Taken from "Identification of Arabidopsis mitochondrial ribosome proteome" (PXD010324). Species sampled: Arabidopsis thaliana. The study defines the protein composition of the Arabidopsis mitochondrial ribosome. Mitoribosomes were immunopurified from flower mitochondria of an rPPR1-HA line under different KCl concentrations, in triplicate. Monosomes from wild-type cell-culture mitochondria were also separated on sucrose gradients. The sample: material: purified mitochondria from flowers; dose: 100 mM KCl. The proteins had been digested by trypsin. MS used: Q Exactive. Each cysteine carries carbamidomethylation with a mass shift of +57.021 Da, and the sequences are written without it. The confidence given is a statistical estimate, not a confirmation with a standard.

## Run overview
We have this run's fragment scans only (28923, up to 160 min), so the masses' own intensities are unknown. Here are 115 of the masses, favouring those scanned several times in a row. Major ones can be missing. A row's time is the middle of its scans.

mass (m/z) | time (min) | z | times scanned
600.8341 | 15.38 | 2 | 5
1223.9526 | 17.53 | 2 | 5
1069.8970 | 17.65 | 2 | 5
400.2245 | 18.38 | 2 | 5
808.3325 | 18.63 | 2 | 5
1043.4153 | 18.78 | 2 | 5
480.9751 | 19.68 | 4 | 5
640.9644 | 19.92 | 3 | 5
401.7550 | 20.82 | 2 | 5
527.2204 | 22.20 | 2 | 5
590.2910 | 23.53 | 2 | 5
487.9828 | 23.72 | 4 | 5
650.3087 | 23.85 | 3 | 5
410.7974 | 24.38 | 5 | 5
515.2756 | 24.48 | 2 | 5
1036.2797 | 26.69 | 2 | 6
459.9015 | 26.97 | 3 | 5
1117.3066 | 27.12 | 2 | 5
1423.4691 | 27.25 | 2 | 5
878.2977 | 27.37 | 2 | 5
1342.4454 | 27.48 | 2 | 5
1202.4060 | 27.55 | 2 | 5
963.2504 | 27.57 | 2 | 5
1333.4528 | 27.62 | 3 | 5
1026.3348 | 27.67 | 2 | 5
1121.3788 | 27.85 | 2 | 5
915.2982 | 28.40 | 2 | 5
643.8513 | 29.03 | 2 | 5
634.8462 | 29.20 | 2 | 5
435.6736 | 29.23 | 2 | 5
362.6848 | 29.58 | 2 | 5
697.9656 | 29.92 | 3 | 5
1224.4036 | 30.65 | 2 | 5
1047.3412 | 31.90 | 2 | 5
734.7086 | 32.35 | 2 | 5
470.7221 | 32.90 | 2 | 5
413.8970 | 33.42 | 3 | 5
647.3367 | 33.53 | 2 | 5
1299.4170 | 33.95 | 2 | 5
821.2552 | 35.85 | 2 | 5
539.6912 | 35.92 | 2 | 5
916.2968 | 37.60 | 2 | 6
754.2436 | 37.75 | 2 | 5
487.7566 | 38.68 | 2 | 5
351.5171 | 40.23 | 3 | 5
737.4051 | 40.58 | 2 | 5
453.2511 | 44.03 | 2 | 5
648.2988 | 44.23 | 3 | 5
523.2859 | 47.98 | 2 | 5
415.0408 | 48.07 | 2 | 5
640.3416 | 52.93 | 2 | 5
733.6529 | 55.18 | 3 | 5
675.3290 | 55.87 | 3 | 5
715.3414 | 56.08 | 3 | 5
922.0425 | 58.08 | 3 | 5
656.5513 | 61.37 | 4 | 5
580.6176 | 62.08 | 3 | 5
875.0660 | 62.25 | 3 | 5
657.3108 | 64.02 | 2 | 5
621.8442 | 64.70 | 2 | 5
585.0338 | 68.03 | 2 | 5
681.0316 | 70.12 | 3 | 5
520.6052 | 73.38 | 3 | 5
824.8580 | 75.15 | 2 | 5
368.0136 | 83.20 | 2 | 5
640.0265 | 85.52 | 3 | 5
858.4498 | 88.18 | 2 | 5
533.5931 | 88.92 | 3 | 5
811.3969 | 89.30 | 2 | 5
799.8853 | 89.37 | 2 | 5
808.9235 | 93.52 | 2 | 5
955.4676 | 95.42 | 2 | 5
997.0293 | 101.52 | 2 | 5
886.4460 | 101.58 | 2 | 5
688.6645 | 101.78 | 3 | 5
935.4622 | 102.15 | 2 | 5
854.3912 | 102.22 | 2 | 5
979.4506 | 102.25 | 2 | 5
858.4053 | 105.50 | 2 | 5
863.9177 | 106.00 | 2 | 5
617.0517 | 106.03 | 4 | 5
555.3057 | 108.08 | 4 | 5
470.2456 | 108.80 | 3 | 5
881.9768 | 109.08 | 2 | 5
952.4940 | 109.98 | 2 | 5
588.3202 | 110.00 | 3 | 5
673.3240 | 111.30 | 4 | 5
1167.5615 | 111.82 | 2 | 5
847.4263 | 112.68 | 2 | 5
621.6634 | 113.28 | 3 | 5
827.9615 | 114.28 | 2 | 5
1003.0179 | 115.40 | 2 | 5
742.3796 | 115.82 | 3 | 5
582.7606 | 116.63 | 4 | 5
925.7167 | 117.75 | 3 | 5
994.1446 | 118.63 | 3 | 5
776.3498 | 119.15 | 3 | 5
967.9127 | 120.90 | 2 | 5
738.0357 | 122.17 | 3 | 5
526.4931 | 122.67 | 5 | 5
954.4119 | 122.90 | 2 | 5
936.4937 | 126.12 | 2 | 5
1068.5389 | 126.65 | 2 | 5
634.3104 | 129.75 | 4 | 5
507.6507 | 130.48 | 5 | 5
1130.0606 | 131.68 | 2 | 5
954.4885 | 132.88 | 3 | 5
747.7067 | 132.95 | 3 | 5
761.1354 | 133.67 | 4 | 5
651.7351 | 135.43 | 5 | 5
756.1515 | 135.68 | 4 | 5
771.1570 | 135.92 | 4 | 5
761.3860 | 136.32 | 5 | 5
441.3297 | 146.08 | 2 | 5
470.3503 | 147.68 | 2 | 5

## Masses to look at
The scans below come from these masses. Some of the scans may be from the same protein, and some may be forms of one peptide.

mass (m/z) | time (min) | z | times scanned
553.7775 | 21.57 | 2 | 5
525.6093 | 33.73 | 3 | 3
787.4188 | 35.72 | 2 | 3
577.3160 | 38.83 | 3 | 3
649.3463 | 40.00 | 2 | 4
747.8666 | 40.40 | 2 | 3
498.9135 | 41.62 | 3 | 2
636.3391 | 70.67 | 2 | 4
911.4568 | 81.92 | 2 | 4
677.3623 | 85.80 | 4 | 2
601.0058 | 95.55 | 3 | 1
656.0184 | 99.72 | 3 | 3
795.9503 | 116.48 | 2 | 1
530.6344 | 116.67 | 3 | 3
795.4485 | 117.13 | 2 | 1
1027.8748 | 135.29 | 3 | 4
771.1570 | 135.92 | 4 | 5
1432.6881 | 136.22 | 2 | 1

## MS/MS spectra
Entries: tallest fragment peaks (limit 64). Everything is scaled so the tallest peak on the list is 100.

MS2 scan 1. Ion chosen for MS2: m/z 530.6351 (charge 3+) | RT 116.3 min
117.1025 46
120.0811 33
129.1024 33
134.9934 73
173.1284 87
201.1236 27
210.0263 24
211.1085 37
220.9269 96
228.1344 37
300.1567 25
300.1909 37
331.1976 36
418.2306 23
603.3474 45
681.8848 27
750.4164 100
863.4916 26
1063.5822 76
Ions assigned: 750.4164 = y7, 173.1284 = SI-CO internal, 1063.5822 = y10, 603.3474 = y6, 300.1909 = SIV internal, 211.1085 = b2-NH3, 228.1344 = b2, 331.1976 = y3, 129.1024 = y1-H2O, 120.0811 = F immonium, 201.1236 = SI internal, 681.8848 = y13^2+, 863.4916 = y8, 300.1567 = VAE internal, 418.2306 = y4
First choice: VQSIVAEIFGKSPSK [very high]
Protein: Heat shock 70 kDa protein 10, mitochondrial (HSP70-10, Q9LDZ0)

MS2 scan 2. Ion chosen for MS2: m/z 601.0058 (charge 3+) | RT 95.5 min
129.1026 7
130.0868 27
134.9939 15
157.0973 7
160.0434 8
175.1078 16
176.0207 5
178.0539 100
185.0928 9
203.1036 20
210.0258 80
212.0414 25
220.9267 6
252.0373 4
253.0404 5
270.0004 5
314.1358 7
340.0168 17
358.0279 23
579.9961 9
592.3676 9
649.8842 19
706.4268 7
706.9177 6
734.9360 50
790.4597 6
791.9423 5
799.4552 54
Ions assigned: 799.4552 = y14^2+, 734.9360 = y13^2+, 203.1036 = b2, 649.8842 = y11^2+, 175.1078 = a2, 592.3676 = y10^2+, 185.0928 = b2-H2O, 706.4268 = y12^2+, 314.1358 = b3-H2O, 790.4597 = y14-H2O^2+
First choice: TTEGIDLAKDRLALQR with an M+1 precursor [high]
Protein: Heat shock 70 kDa protein 10, mitochondrial (HSP70-10, Q9LDZ0)

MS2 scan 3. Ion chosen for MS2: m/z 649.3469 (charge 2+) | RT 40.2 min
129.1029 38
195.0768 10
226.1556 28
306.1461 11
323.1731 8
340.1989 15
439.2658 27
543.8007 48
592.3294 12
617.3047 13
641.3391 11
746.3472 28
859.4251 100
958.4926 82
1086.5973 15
Ions assigned: 859.4251 = y8, 958.4926 = y9, 543.8007 = y10^2+, 746.3472 = y7, 226.1556 = PK internal, 439.2658 = b4, 340.1989 = b3, 1086.5973 = y10, 617.3047 = y6, 592.3294 = y11^2+, 195.0768 = b2-NH3, 323.1731 = b3-NH3
First choice: NPKVIENAEGAR [very high]
Protein: Heat shock 70 kDa protein 10, mitochondrial (HSP70-10, Q9LDZ0)

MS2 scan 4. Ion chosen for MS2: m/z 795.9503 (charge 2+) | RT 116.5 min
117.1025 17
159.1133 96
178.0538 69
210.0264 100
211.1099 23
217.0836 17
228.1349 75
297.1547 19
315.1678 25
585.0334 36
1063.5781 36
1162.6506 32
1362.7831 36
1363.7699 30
Ions assigned: 228.1349 = b2, 1063.5781 = y10, 1162.6506 = y11, 315.1678 = b3, 211.1099 = b2-NH3, 297.1547 = b3-H2O
First choice: VQSIVAEIFGKSPSK with an M+1 precursor [high]
Protein: Heat shock 70 kDa protein 10, mitochondrial (HSP70-10, Q9LDZ0)

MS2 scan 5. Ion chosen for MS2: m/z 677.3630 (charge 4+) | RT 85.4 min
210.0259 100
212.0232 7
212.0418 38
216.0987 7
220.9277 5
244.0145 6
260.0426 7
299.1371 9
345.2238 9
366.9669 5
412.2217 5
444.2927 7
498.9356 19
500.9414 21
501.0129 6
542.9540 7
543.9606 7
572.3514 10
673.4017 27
Ions assigned: 673.4017 = y6, 572.3514 = y5, 345.2238 = y3, 299.1371 = b3-H2O, 444.2927 = y4, 216.0987 = b2, 412.2217 = b4-H2O
First choice: NTTIPTKKSQVFSTAADNQTQVGIR with an M+1 precursor [low]
Protein: Heat shock 70 kDa protein 10, mitochondrial (HSP70-10, Q9LDZ0), if the peptide is right

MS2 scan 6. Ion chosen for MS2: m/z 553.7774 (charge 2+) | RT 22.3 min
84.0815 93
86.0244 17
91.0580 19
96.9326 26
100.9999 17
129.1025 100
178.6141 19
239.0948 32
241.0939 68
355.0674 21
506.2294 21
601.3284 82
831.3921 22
Ions assigned: 129.1025 = y1-H2O, 84.0815 = K-NH3 immonium, 601.3284 = y5, 831.3921 = y7, 506.2294 = b4
First choice: KFDDPQTQK [high]
Protein: Heat shock 70 kDa protein 10, mitochondrial (HSP70-10, Q9LDZ0)

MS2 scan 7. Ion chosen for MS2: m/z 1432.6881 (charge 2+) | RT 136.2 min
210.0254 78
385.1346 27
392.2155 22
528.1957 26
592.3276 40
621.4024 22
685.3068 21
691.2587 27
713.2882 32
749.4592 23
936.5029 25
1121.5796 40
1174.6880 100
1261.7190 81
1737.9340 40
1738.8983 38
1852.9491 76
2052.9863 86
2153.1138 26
Ions assigned: 1174.6880 = y11, 1261.7190 = y12, 1852.9491 = y17, 1737.9340 = y16, 713.2882 = b7, 385.1346 = PN[+0.9840]GD internal, 749.4592 = y7, 621.4024 = y5
First choice: APN[+0.9840]GDAWVEAN[+0.9840]GQQYSPSQIGAFILTK [moderate]
Protein: Heat shock 70 kDa protein 10, mitochondrial (HSP70-10, Q9LDZ0), if the peptide is right

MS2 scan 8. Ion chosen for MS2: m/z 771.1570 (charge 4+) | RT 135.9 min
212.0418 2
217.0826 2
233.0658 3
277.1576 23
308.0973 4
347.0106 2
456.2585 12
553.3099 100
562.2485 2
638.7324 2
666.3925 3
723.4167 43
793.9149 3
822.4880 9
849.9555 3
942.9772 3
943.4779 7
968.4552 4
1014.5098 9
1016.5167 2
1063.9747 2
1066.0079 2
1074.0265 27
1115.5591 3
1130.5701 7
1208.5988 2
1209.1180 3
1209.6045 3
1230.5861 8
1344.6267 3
Ions assigned: 553.3099 = y5, 723.4167 = y7, 1074.0265 = b19^2+, 277.1576 = y5^2+, 456.2585 = y4, 822.4880 = y8, 1014.5098 = b9, 1230.5861 = b11, 1130.5701 = b20^2+, 943.4779 = b8, 1115.5591 = b10, 849.9555 = b15^2+, 1344.6267 = b12, 666.3925 = y6, 942.9772 = b17^2+, 1016.5167 = b18^2+, 1208.5988 = b22^2+, 217.0826 = TD internal
First choice: VLQGEREMATDNKLLGEFDLVGIPPSPR [very high]
Protein: Heat shock 70 kDa protein 10, mitochondrial (HSP70-10, Q9LDZ0)

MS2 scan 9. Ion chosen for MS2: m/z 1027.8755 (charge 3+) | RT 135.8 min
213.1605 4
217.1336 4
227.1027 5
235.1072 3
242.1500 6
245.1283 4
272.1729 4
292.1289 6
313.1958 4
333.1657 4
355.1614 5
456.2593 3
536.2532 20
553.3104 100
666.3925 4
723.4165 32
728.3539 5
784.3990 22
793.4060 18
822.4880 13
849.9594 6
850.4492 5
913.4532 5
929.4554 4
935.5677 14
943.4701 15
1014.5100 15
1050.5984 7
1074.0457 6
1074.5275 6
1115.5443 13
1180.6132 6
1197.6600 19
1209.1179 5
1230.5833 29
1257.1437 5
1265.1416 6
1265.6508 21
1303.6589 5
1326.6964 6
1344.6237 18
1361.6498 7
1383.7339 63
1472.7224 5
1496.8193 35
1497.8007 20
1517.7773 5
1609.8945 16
Same neutral mass as scan 8, at another charge and at about the same time. Shared peaks include scan 8's b11, b12, b15^2+, y4, y5, y6, y7 and y8.
Ions assigned: 553.3104 = y5, 1383.7339 = y13, 1496.8193 = y14, 723.4165 = y7, 1230.5833 = b11, 784.3990 = b14-H2O^2+, 1197.6600 = y11, 1344.6237 = b12, 793.4060 = b14^2+, 1609.8945 = y15, 1014.5100 = b9, 943.4701 = b8, 935.5677 = y9, 822.4880 = y8, 1115.5443 = b10, 1050.5984 = y10, 849.9594 = b15^2+, 242.1500 = LQ internal, 1326.6964 = y12, 1265.1416 = b23^2+, 1472.7224 = b13, 728.3539 = b13-NH3^2+, 272.1729 = y2, 666.3925 = y6, 213.1605 = b2, 456.2593 = y4
First choice: VLQGEREMATDNKLLGEFDLVGIPPSPR [very high]
Protein: Heat shock 70 kDa protein 10, mitochondrial (HSP70-10, Q9LDZ0)

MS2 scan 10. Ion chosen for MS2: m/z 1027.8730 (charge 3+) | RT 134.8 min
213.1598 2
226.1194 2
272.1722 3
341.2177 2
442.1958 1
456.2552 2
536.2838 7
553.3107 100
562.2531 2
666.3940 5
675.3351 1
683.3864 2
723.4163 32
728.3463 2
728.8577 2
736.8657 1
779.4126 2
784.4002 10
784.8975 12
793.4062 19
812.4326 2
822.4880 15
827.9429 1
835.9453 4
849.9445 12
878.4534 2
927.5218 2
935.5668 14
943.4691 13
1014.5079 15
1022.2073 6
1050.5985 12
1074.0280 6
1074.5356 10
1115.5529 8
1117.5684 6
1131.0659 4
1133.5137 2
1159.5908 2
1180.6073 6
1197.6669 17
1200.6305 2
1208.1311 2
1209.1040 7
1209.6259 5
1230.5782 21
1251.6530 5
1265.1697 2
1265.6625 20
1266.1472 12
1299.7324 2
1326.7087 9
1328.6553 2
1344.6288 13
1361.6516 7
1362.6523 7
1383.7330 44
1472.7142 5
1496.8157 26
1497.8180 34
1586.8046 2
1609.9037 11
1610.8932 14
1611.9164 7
The same neutral mass as scan 8, in a different charge state. Recurring here: scan 8's b12, b15^2+, b19^2+, y4, y5, y6, y7 and y8.
Ions assigned: 553.3107 = y5, 1383.7330 = y13, 1497.8180 = y14 M+1, 723.4163 = y7, 1496.8157 = y14, 1230.5782 = b11, 793.4062 = b14^2+, 1197.6669 = y11, 1014.5079 = b9, 822.4880 = y8, 935.5668 = y9, 1610.8932 = y15 M+1, 1344.6288 = b12, 943.4691 = b8, 849.9445 = b15^2+, 1050.5985 = y10, 784.8975 = b14-NH3^2+, 1609.9037 = y15, 784.4002 = b14-H2O^2+, 1074.5356 = b19^2+ M+1, 1326.7087 = y12, 1115.5529 = b10, 536.2838 = y5-NH3, 1022.2073 = parent-NH3^3+, 1074.0280 = b19^2+, 666.3940 = y6, 1472.7142 = b13, 272.1722 = y2, 878.4534 = b16^2+, 1265.1697 = b23^2+, 456.2552 = y4, 812.4326 = b7, 213.1598 = b2, 683.3864 = b6, 728.3463 = b13-NH3^2+, 341.2177 = b3, 736.8657 = b13^2+
First choice: VLQGEREMATDNKLLGEFDLVGIPPSPR [very high]
Protein: Heat shock 70 kDa protein 10, mitochondrial (HSP70-10, Q9LDZ0)

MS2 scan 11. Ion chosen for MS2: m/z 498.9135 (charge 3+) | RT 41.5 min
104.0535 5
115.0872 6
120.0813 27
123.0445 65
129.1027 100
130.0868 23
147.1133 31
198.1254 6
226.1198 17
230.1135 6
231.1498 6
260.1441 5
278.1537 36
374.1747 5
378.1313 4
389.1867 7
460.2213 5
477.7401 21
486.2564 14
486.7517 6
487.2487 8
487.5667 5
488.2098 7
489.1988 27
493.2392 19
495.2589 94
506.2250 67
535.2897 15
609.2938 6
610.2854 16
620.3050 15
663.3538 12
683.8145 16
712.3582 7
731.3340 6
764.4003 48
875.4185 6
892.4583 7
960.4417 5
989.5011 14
Ions assigned: 129.1027 = y1-H2O, 495.2589 = y8^2+, 506.2250 = b4, 764.4003 = y6, 278.1537 = y2, 147.1133 = y1, 120.0813 = F immonium, 489.1988 = b4-NH3, 130.0868 = y1-NH3, 493.2392 = parent-NH3^3+, 226.1198 = PQ internal, 683.8145 = y11^2+, 610.2854 = y10^2+, 535.2897 = y4, 486.2564 = y8-H2O^2+, 989.5011 = y8, 663.3538 = y5, 487.2487 = TQKE internal, 389.1867 = y3-H2O, 892.4583 = y7, 712.3582 = PQTQKE internal, 488.2098 = b4-H2O, 486.7517 = y8-NH3^2+, 198.1254 = PQ-CO internal, 875.4185 = y7-NH3, 230.1135 = QT internal, 609.2938 = b10^2+, 731.3340 = b6, 960.4417 = b8, 104.0535 = M immonium, 260.1441 = y2-H2O, 374.1747 = b3-NH3, 378.1313 = FDD internal
First choice: KFDDPQTQKEMK [very high]
Protein: Heat shock 70 kDa protein 10, mitochondrial (HSP70-10, Q9LDZ0)

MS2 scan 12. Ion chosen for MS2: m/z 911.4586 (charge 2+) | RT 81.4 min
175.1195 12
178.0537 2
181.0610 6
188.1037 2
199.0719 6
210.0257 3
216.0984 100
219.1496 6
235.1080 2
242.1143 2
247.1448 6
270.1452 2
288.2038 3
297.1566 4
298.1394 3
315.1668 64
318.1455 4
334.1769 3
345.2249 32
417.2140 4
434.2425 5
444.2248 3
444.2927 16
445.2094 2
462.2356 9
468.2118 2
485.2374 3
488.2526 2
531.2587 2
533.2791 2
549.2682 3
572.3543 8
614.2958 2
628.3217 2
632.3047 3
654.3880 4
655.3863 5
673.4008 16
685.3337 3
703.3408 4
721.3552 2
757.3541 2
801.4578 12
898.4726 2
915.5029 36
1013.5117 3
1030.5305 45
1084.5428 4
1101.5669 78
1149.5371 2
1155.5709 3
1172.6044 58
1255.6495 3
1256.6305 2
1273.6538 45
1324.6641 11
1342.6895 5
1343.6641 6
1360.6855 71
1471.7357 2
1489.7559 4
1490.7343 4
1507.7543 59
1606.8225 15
Ions assigned: 216.0984 = b2, 1101.5669 = y10, 1360.6855 = y13, 315.1668 = b3, 1507.7543 = y14, 1172.6044 = y11, 1030.5305 = y9, 1273.6538 = y12, 915.5029 = y8, 345.2249 = y3, 673.4008 = y6, 444.2927 = y4, 1606.8225 = y15, 175.1195 = y1, 801.4578 = y7, 462.2356 = b4, 572.3543 = y5, 1343.6641 = y13-NH3, 247.1448 = VF internal, 219.1496 = VF-CO internal, 199.0719 = b2-NH3, 655.3863 = y6-H2O, 434.2425 = a4, 1490.7343 = y14-NH3, 703.3408 = b7-H2O, 1489.7559 = y14-H2O, 1084.5428 = y10-NH3, 297.1566 = b3-H2O, 1155.5709 = y11-NH3, 1255.6495 = y12-H2O, 334.1769 = VFS internal, 298.1394 = b3-NH3, 1013.5117 = y9-NH3, 288.2038 = y2, 549.2682 = b5, 632.3047 = b6-H2O, 444.2248 = b4-H2O, 235.1080 = FS internal, 188.1037 = a2, 445.2094 = b4-NH3, 1256.6305 = y12-NH3, 628.3217 = y12-H2O^2+, 721.3552 = b7, 531.2587 = b5-H2O, 898.4726 = y8-NH3
First choice: SQVFSTAADNQTQVGIR [very high]
Protein: Heat shock 70 kDa protein 10, mitochondrial (HSP70-10, Q9LDZ0)

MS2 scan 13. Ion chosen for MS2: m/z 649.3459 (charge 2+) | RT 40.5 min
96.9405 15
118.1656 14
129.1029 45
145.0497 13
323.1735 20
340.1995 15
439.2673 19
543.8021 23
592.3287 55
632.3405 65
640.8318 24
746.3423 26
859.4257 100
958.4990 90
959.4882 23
The same precursor as scan 3 and at about the same time. The peaks in common include that scan's b3, b4, y7, y8, y9, y10^2+ and y11^2+.
Ions assigned: 859.4257 = y8, 958.4990 = y9, 592.3287 = y11^2+, 746.3423 = y7, 640.8318 = parent-NH3^2+, 543.8021 = y10^2+, 323.1735 = b3-NH3, 439.2673 = b4, 340.1995 = b3
First choice: NPKVIENAEGAR [high]
Protein: Heat shock 70 kDa protein 10, mitochondrial (HSP70-10, Q9LDZ0)

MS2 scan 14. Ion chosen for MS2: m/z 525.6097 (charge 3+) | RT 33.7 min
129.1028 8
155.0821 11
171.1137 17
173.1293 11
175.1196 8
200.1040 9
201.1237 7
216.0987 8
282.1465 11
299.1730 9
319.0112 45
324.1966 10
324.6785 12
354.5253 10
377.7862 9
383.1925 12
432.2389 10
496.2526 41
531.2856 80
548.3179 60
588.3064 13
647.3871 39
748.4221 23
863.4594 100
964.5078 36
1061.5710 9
Ions assigned: 863.4594 = y8, 531.2856 = y10^2+, 548.3179 = y5, 496.2526 = b5-H2O, 647.3871 = y6, 964.5078 = y9, 171.1137 = AV internal, 588.3064 = y11^2+, 383.1925 = b4-NH3, 173.1293 = VT-CO internal, 282.1465 = b3-NH3, 432.2389 = y8^2+, 324.1966 = y6^2+, 1061.5710 = y10, 299.1730 = b3, 200.1040 = b2, 216.0987 = TN internal, 175.1196 = y1, 201.1237 = VT internal
First choice: QAVTNPTN[+0.9840]TVSGTKR [very high]
Protein: Heat shock 70 kDa protein 10, mitochondrial (HSP70-10, Q9LDZ0)

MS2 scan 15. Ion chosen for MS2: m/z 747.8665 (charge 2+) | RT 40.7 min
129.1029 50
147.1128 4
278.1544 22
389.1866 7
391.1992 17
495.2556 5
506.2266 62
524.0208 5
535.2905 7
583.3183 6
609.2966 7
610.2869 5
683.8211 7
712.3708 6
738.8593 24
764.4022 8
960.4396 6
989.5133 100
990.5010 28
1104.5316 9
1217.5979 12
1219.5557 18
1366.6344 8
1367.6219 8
The same neutral mass as scan 11, at another charge. Shared peaks include that scan's y1, y2, y4, y6, y8, y8^2+, y10^2+ and y11^2+.
Ions assigned: 989.5133 = y8, 506.2266 = b4, 129.1029 = y1-H2O, 738.8593 = parent-H2O^2+, 278.1544 = y2, 1219.5557 = y10, 391.1992 = b3, 1217.5979 = b10, 1104.5316 = y9, 1366.6344 = y11, 764.4022 = y6, 389.1866 = y3-H2O, 609.2966 = b10^2+, 683.8211 = y11^2+, 535.2905 = y4, 583.3183 = PQTQK internal, 960.4396 = b8, 495.2556 = y8^2+, 610.2869 = y10^2+, 147.1128 = y1
First choice: KFDDPQTQKEMK [very high]
Protein: Heat shock 70 kDa protein 10, mitochondrial (HSP70-10, Q9LDZ0)

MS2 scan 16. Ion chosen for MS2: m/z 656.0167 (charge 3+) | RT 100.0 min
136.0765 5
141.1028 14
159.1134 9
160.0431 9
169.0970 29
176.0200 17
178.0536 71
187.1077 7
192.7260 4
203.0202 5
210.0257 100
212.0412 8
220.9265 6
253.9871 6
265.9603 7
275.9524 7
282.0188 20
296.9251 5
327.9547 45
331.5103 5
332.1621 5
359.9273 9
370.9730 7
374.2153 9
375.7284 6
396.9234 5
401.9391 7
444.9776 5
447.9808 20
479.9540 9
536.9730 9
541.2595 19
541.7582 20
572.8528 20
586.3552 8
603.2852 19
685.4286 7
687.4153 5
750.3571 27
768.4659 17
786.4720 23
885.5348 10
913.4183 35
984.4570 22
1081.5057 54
Ions assigned: 1081.5057 = y9, 913.4183 = y7, 169.0970 = b2-H2O, 750.3571 = y6, 786.4720 = b8, 984.4570 = y8, 541.7582 = y9^2+ M+1, 603.2852 = y5, 541.2595 = y9^2+, 768.4659 = b8-H2O, 885.5348 = b9, 374.2153 = y3, 159.1134 = a2, 586.3552 = b6, 187.1077 = b2, 685.4286 = b7, 136.0765 = Y immonium, 332.1621 = PAY internal
First choice: SVTKAVVTVPAYFNDAQR [very high]
Protein: Heat shock 70 kDa protein 10, mitochondrial (HSP70-10, Q9LDZ0)

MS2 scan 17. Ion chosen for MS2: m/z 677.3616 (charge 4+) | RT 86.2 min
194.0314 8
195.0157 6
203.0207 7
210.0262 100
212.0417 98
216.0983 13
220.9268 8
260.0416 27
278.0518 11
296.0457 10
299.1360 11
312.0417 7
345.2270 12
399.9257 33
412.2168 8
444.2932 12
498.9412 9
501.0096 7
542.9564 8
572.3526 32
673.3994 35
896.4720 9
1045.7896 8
Ions assigned: 673.3994 = y6, 572.3526 = y5, 216.0983 = b2, 345.2270 = y3, 444.2932 = y4, 299.1360 = b3-H2O, 412.2168 = b4-H2O
First choice: NTTIPTKKSQVFSTAADNQTQVGIR with an M+1 precursor [low]
Protein: Heat shock 70 kDa protein 10, mitochondrial (HSP70-10, Q9LDZ0), if the peptide is right

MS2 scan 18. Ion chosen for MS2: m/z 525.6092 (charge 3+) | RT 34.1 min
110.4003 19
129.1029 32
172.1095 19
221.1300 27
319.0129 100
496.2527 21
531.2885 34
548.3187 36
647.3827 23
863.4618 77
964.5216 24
The same precursor as scan 14 and at about the same time. Recurring here: that scan's y5, y6, y8, y9 and y10^2+.
Ions assigned: 863.4618 = y8, 548.3187 = y5, 531.2885 = y10^2+, 964.5216 = y9, 647.3827 = y6, 496.2527 = b5-H2O, 172.1095 = a2
First choice: QAVTNPTN[+0.9840]TVSGTKR [high]
Protein: Heat shock 70 kDa protein 10, mitochondrial (HSP70-10, Q9LDZ0)

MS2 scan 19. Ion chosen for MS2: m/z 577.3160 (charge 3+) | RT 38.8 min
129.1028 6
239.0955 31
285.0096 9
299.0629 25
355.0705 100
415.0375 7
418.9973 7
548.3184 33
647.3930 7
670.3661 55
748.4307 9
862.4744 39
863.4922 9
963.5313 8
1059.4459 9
Ions assigned: 670.3661 = b6, 862.4744 = y8, 548.3184 = y5, 748.4307 = y7, 963.5313 = y9, 647.3930 = y6
First choice: RQAVTNPTNTVSGTKR [high]
Protein: Heat shock 70 kDa protein 10, mitochondrial (HSP70-10, Q9LDZ0)

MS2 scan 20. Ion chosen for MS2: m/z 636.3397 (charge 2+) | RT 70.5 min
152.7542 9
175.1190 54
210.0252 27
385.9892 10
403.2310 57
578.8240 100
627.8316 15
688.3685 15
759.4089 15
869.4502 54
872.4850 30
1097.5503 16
Ions assigned: 578.8240 = y11^2+, 403.2310 = y3, 175.1190 = y1, 869.4502 = b9, 872.4850 = y8, 1097.5503 = b11, 688.3685 = y6, 627.8316 = parent-NH3^2+, 759.4089 = y7
First choice: DAGRIAGLDVER [very high]
Protein: Heat shock 70 kDa protein 10, mitochondrial (HSP70-10, Q9LDZ0)

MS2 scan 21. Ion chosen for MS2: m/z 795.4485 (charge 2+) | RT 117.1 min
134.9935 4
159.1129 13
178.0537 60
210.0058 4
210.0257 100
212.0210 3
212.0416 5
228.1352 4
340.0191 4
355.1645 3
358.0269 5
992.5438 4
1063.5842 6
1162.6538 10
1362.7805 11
Ions assigned: 1362.7805 = y13, 1162.6538 = y11, 1063.5842 = y10, 992.5438 = y9, 228.1352 = b2
First choice: VQSIVAEIFGKSPSK [high]
Protein: Heat shock 70 kDa protein 10, mitochondrial (HSP70-10, Q9LDZ0)

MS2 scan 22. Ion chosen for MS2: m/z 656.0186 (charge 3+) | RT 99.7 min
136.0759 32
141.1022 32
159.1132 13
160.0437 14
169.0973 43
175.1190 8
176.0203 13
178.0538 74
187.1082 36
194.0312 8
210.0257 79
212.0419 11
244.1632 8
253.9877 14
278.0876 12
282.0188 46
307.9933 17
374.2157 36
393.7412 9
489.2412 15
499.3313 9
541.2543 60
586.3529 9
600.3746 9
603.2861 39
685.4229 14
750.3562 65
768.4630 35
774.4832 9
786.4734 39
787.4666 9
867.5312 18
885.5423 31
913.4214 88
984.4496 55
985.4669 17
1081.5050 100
The same precursor as scan 16 and at about the same time. Shared peaks include that scan's b9, y3, y5, y6, y7, y8, y9 and y9^2+.
Ions assigned: 1081.5050 = y9, 913.4214 = y7, 750.3562 = y6, 541.2543 = y9^2+, 984.4496 = y8, 169.0973 = b2-H2O, 603.2861 = y5, 786.4734 = b8, 187.1082 = b2, 374.2157 = y3, 768.4630 = b8-H2O, 136.0759 = Y immonium, 885.5423 = b9, 867.5312 = b9-H2O, 489.2412 = y4, 685.4229 = b7, 159.1132 = a2, 586.3529 = b6, 393.7412 = b8^2+, 175.1190 = y1
First choice: SVTKAVVTVPAYFNDAQR [very high]
Protein: Heat shock 70 kDa protein 10, mitochondrial (HSP70-10, Q9LDZ0)

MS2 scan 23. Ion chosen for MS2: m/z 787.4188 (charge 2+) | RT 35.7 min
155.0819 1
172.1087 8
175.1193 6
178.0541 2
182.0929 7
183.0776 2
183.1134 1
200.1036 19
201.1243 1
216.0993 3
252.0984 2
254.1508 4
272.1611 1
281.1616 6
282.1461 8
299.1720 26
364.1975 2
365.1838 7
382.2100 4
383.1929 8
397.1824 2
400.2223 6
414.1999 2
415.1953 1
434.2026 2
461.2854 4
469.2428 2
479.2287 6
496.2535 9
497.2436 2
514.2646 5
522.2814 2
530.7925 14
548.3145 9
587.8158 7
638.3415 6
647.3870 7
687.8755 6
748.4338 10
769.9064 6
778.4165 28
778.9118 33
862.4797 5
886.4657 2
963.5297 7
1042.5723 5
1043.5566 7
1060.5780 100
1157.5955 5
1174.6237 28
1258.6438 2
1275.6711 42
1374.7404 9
Compared with scan 18, this peptide measures about 0.98 Da lighter. Shared peaks include that scan's y5 and y6. Shifted by that mass, divided by the ion's charge: that scan's y8 to 862.4797, y9 to 963.5297, y10^2+ to 530.7925.
Ions assigned: 1060.5780 = y10, 1275.6711 = y12, 778.9118 = parent-NH3^2+, 778.4165 = parent-H2O^2+, 1174.6237 = y11, 299.1720 = b3, 200.1036 = b2, 530.7925 = y10^2+, 748.4338 = y7, 1374.7404 = y13, 496.2535 = b5-H2O, 548.3145 = y5, 282.1461 = b3-NH3, 172.1087 = a2, 383.1929 = b4-NH3, 647.3870 = y6, 963.5297 = y9, 587.8158 = y11^2+, 182.0929 = b2-H2O, 1043.5566 = y10-NH3, 281.1616 = b3-H2O, 175.1193 = y1, 638.3415 = y12^2+, 400.2223 = b4, 687.8755 = y13^2+, 1042.5723 = y10-H2O, 862.4797 = y8, 514.2646 = b5, 1157.5955 = y11-NH3, 254.1508 = AVT-H2O internal, 461.2854 = y4, 382.2100 = b4-H2O, 216.0993 = TN internal, 414.1999 = TNPT internal, 1258.6438 = y12-NH3, 183.0776 = b2-NH3, 497.2436 = b5-NH3, 522.2814 = y10-NH3^2+, 201.1243 = VT internal, 272.1611 = AVT internal, 183.1134 = VT-H2O internal
First choice: QAVTNPTNTVSGTKR [very high]
Protein: Heat shock 70 kDa protein 10, mitochondrial (HSP70-10, Q9LDZ0)

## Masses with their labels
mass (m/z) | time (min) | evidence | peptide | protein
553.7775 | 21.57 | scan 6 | KFDDPQTQK | HSP70-10
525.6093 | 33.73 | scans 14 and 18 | QAVTNPTN[+0.9840]TVSGTKR | HSP70-10
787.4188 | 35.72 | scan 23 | QAVTNPTNTVSGTKR | HSP70-10
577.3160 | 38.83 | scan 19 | RQAVTNPTNTVSGTKR | HSP70-10
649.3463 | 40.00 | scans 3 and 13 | NPKVIENAEGAR | HSP70-10
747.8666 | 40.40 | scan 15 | KFDDPQTQKEMK | HSP70-10
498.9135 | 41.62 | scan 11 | KFDDPQTQKEMK | HSP70-10
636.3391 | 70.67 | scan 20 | DAGRIAGLDVER | HSP70-10
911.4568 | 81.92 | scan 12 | SQVFSTAADNQTQVGIR | HSP70-10
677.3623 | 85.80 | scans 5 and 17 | NTTIPTKKSQVFSTAADNQTQVGIR with an M+1 precursor (uncertain) | HSP70-10, if the peptide is right
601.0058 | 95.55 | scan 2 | TTEGIDLAKDRLALQR with an M+1 precursor | HSP70-10
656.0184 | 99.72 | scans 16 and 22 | SVTKAVVTVPAYFNDAQR | HSP70-10
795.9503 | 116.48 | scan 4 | VQSIVAEIFGKSPSK with an M+1 precursor | HSP70-10
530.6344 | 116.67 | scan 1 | VQSIVAEIFGKSPSK | HSP70-10
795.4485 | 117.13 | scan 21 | VQSIVAEIFGKSPSK | HSP70-10
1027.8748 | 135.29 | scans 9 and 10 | VLQGEREMATDNKLLGEFDLVGIPPSPR | HSP70-10
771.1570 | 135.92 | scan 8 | VLQGEREMATDNKLLGEFDLVGIPPSPR | HSP70-10
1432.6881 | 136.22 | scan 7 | APN[+0.9840]GDAWVEAN[+0.9840]GQQYSPSQIGAFILTK (uncertain) | HSP70-10, if the peptide is right

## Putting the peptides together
- Scans 1, 2, 3, 4, 6, 8, 9, 10, 11, 12, 13, 14, 15, 16, 18, 19, 20, 21, 22 and 23: 11 peptides of Heat shock 70 kDa protein 10, mitochondrial (HSP70-10, Q9LDZ0). These scans cover residues 78-89, 111-126, 131-142, 189-206, 211-222, 295-310, 398-412 and 472-516 of its 682 residues. Scans 5, 7 and 17 may belong here too.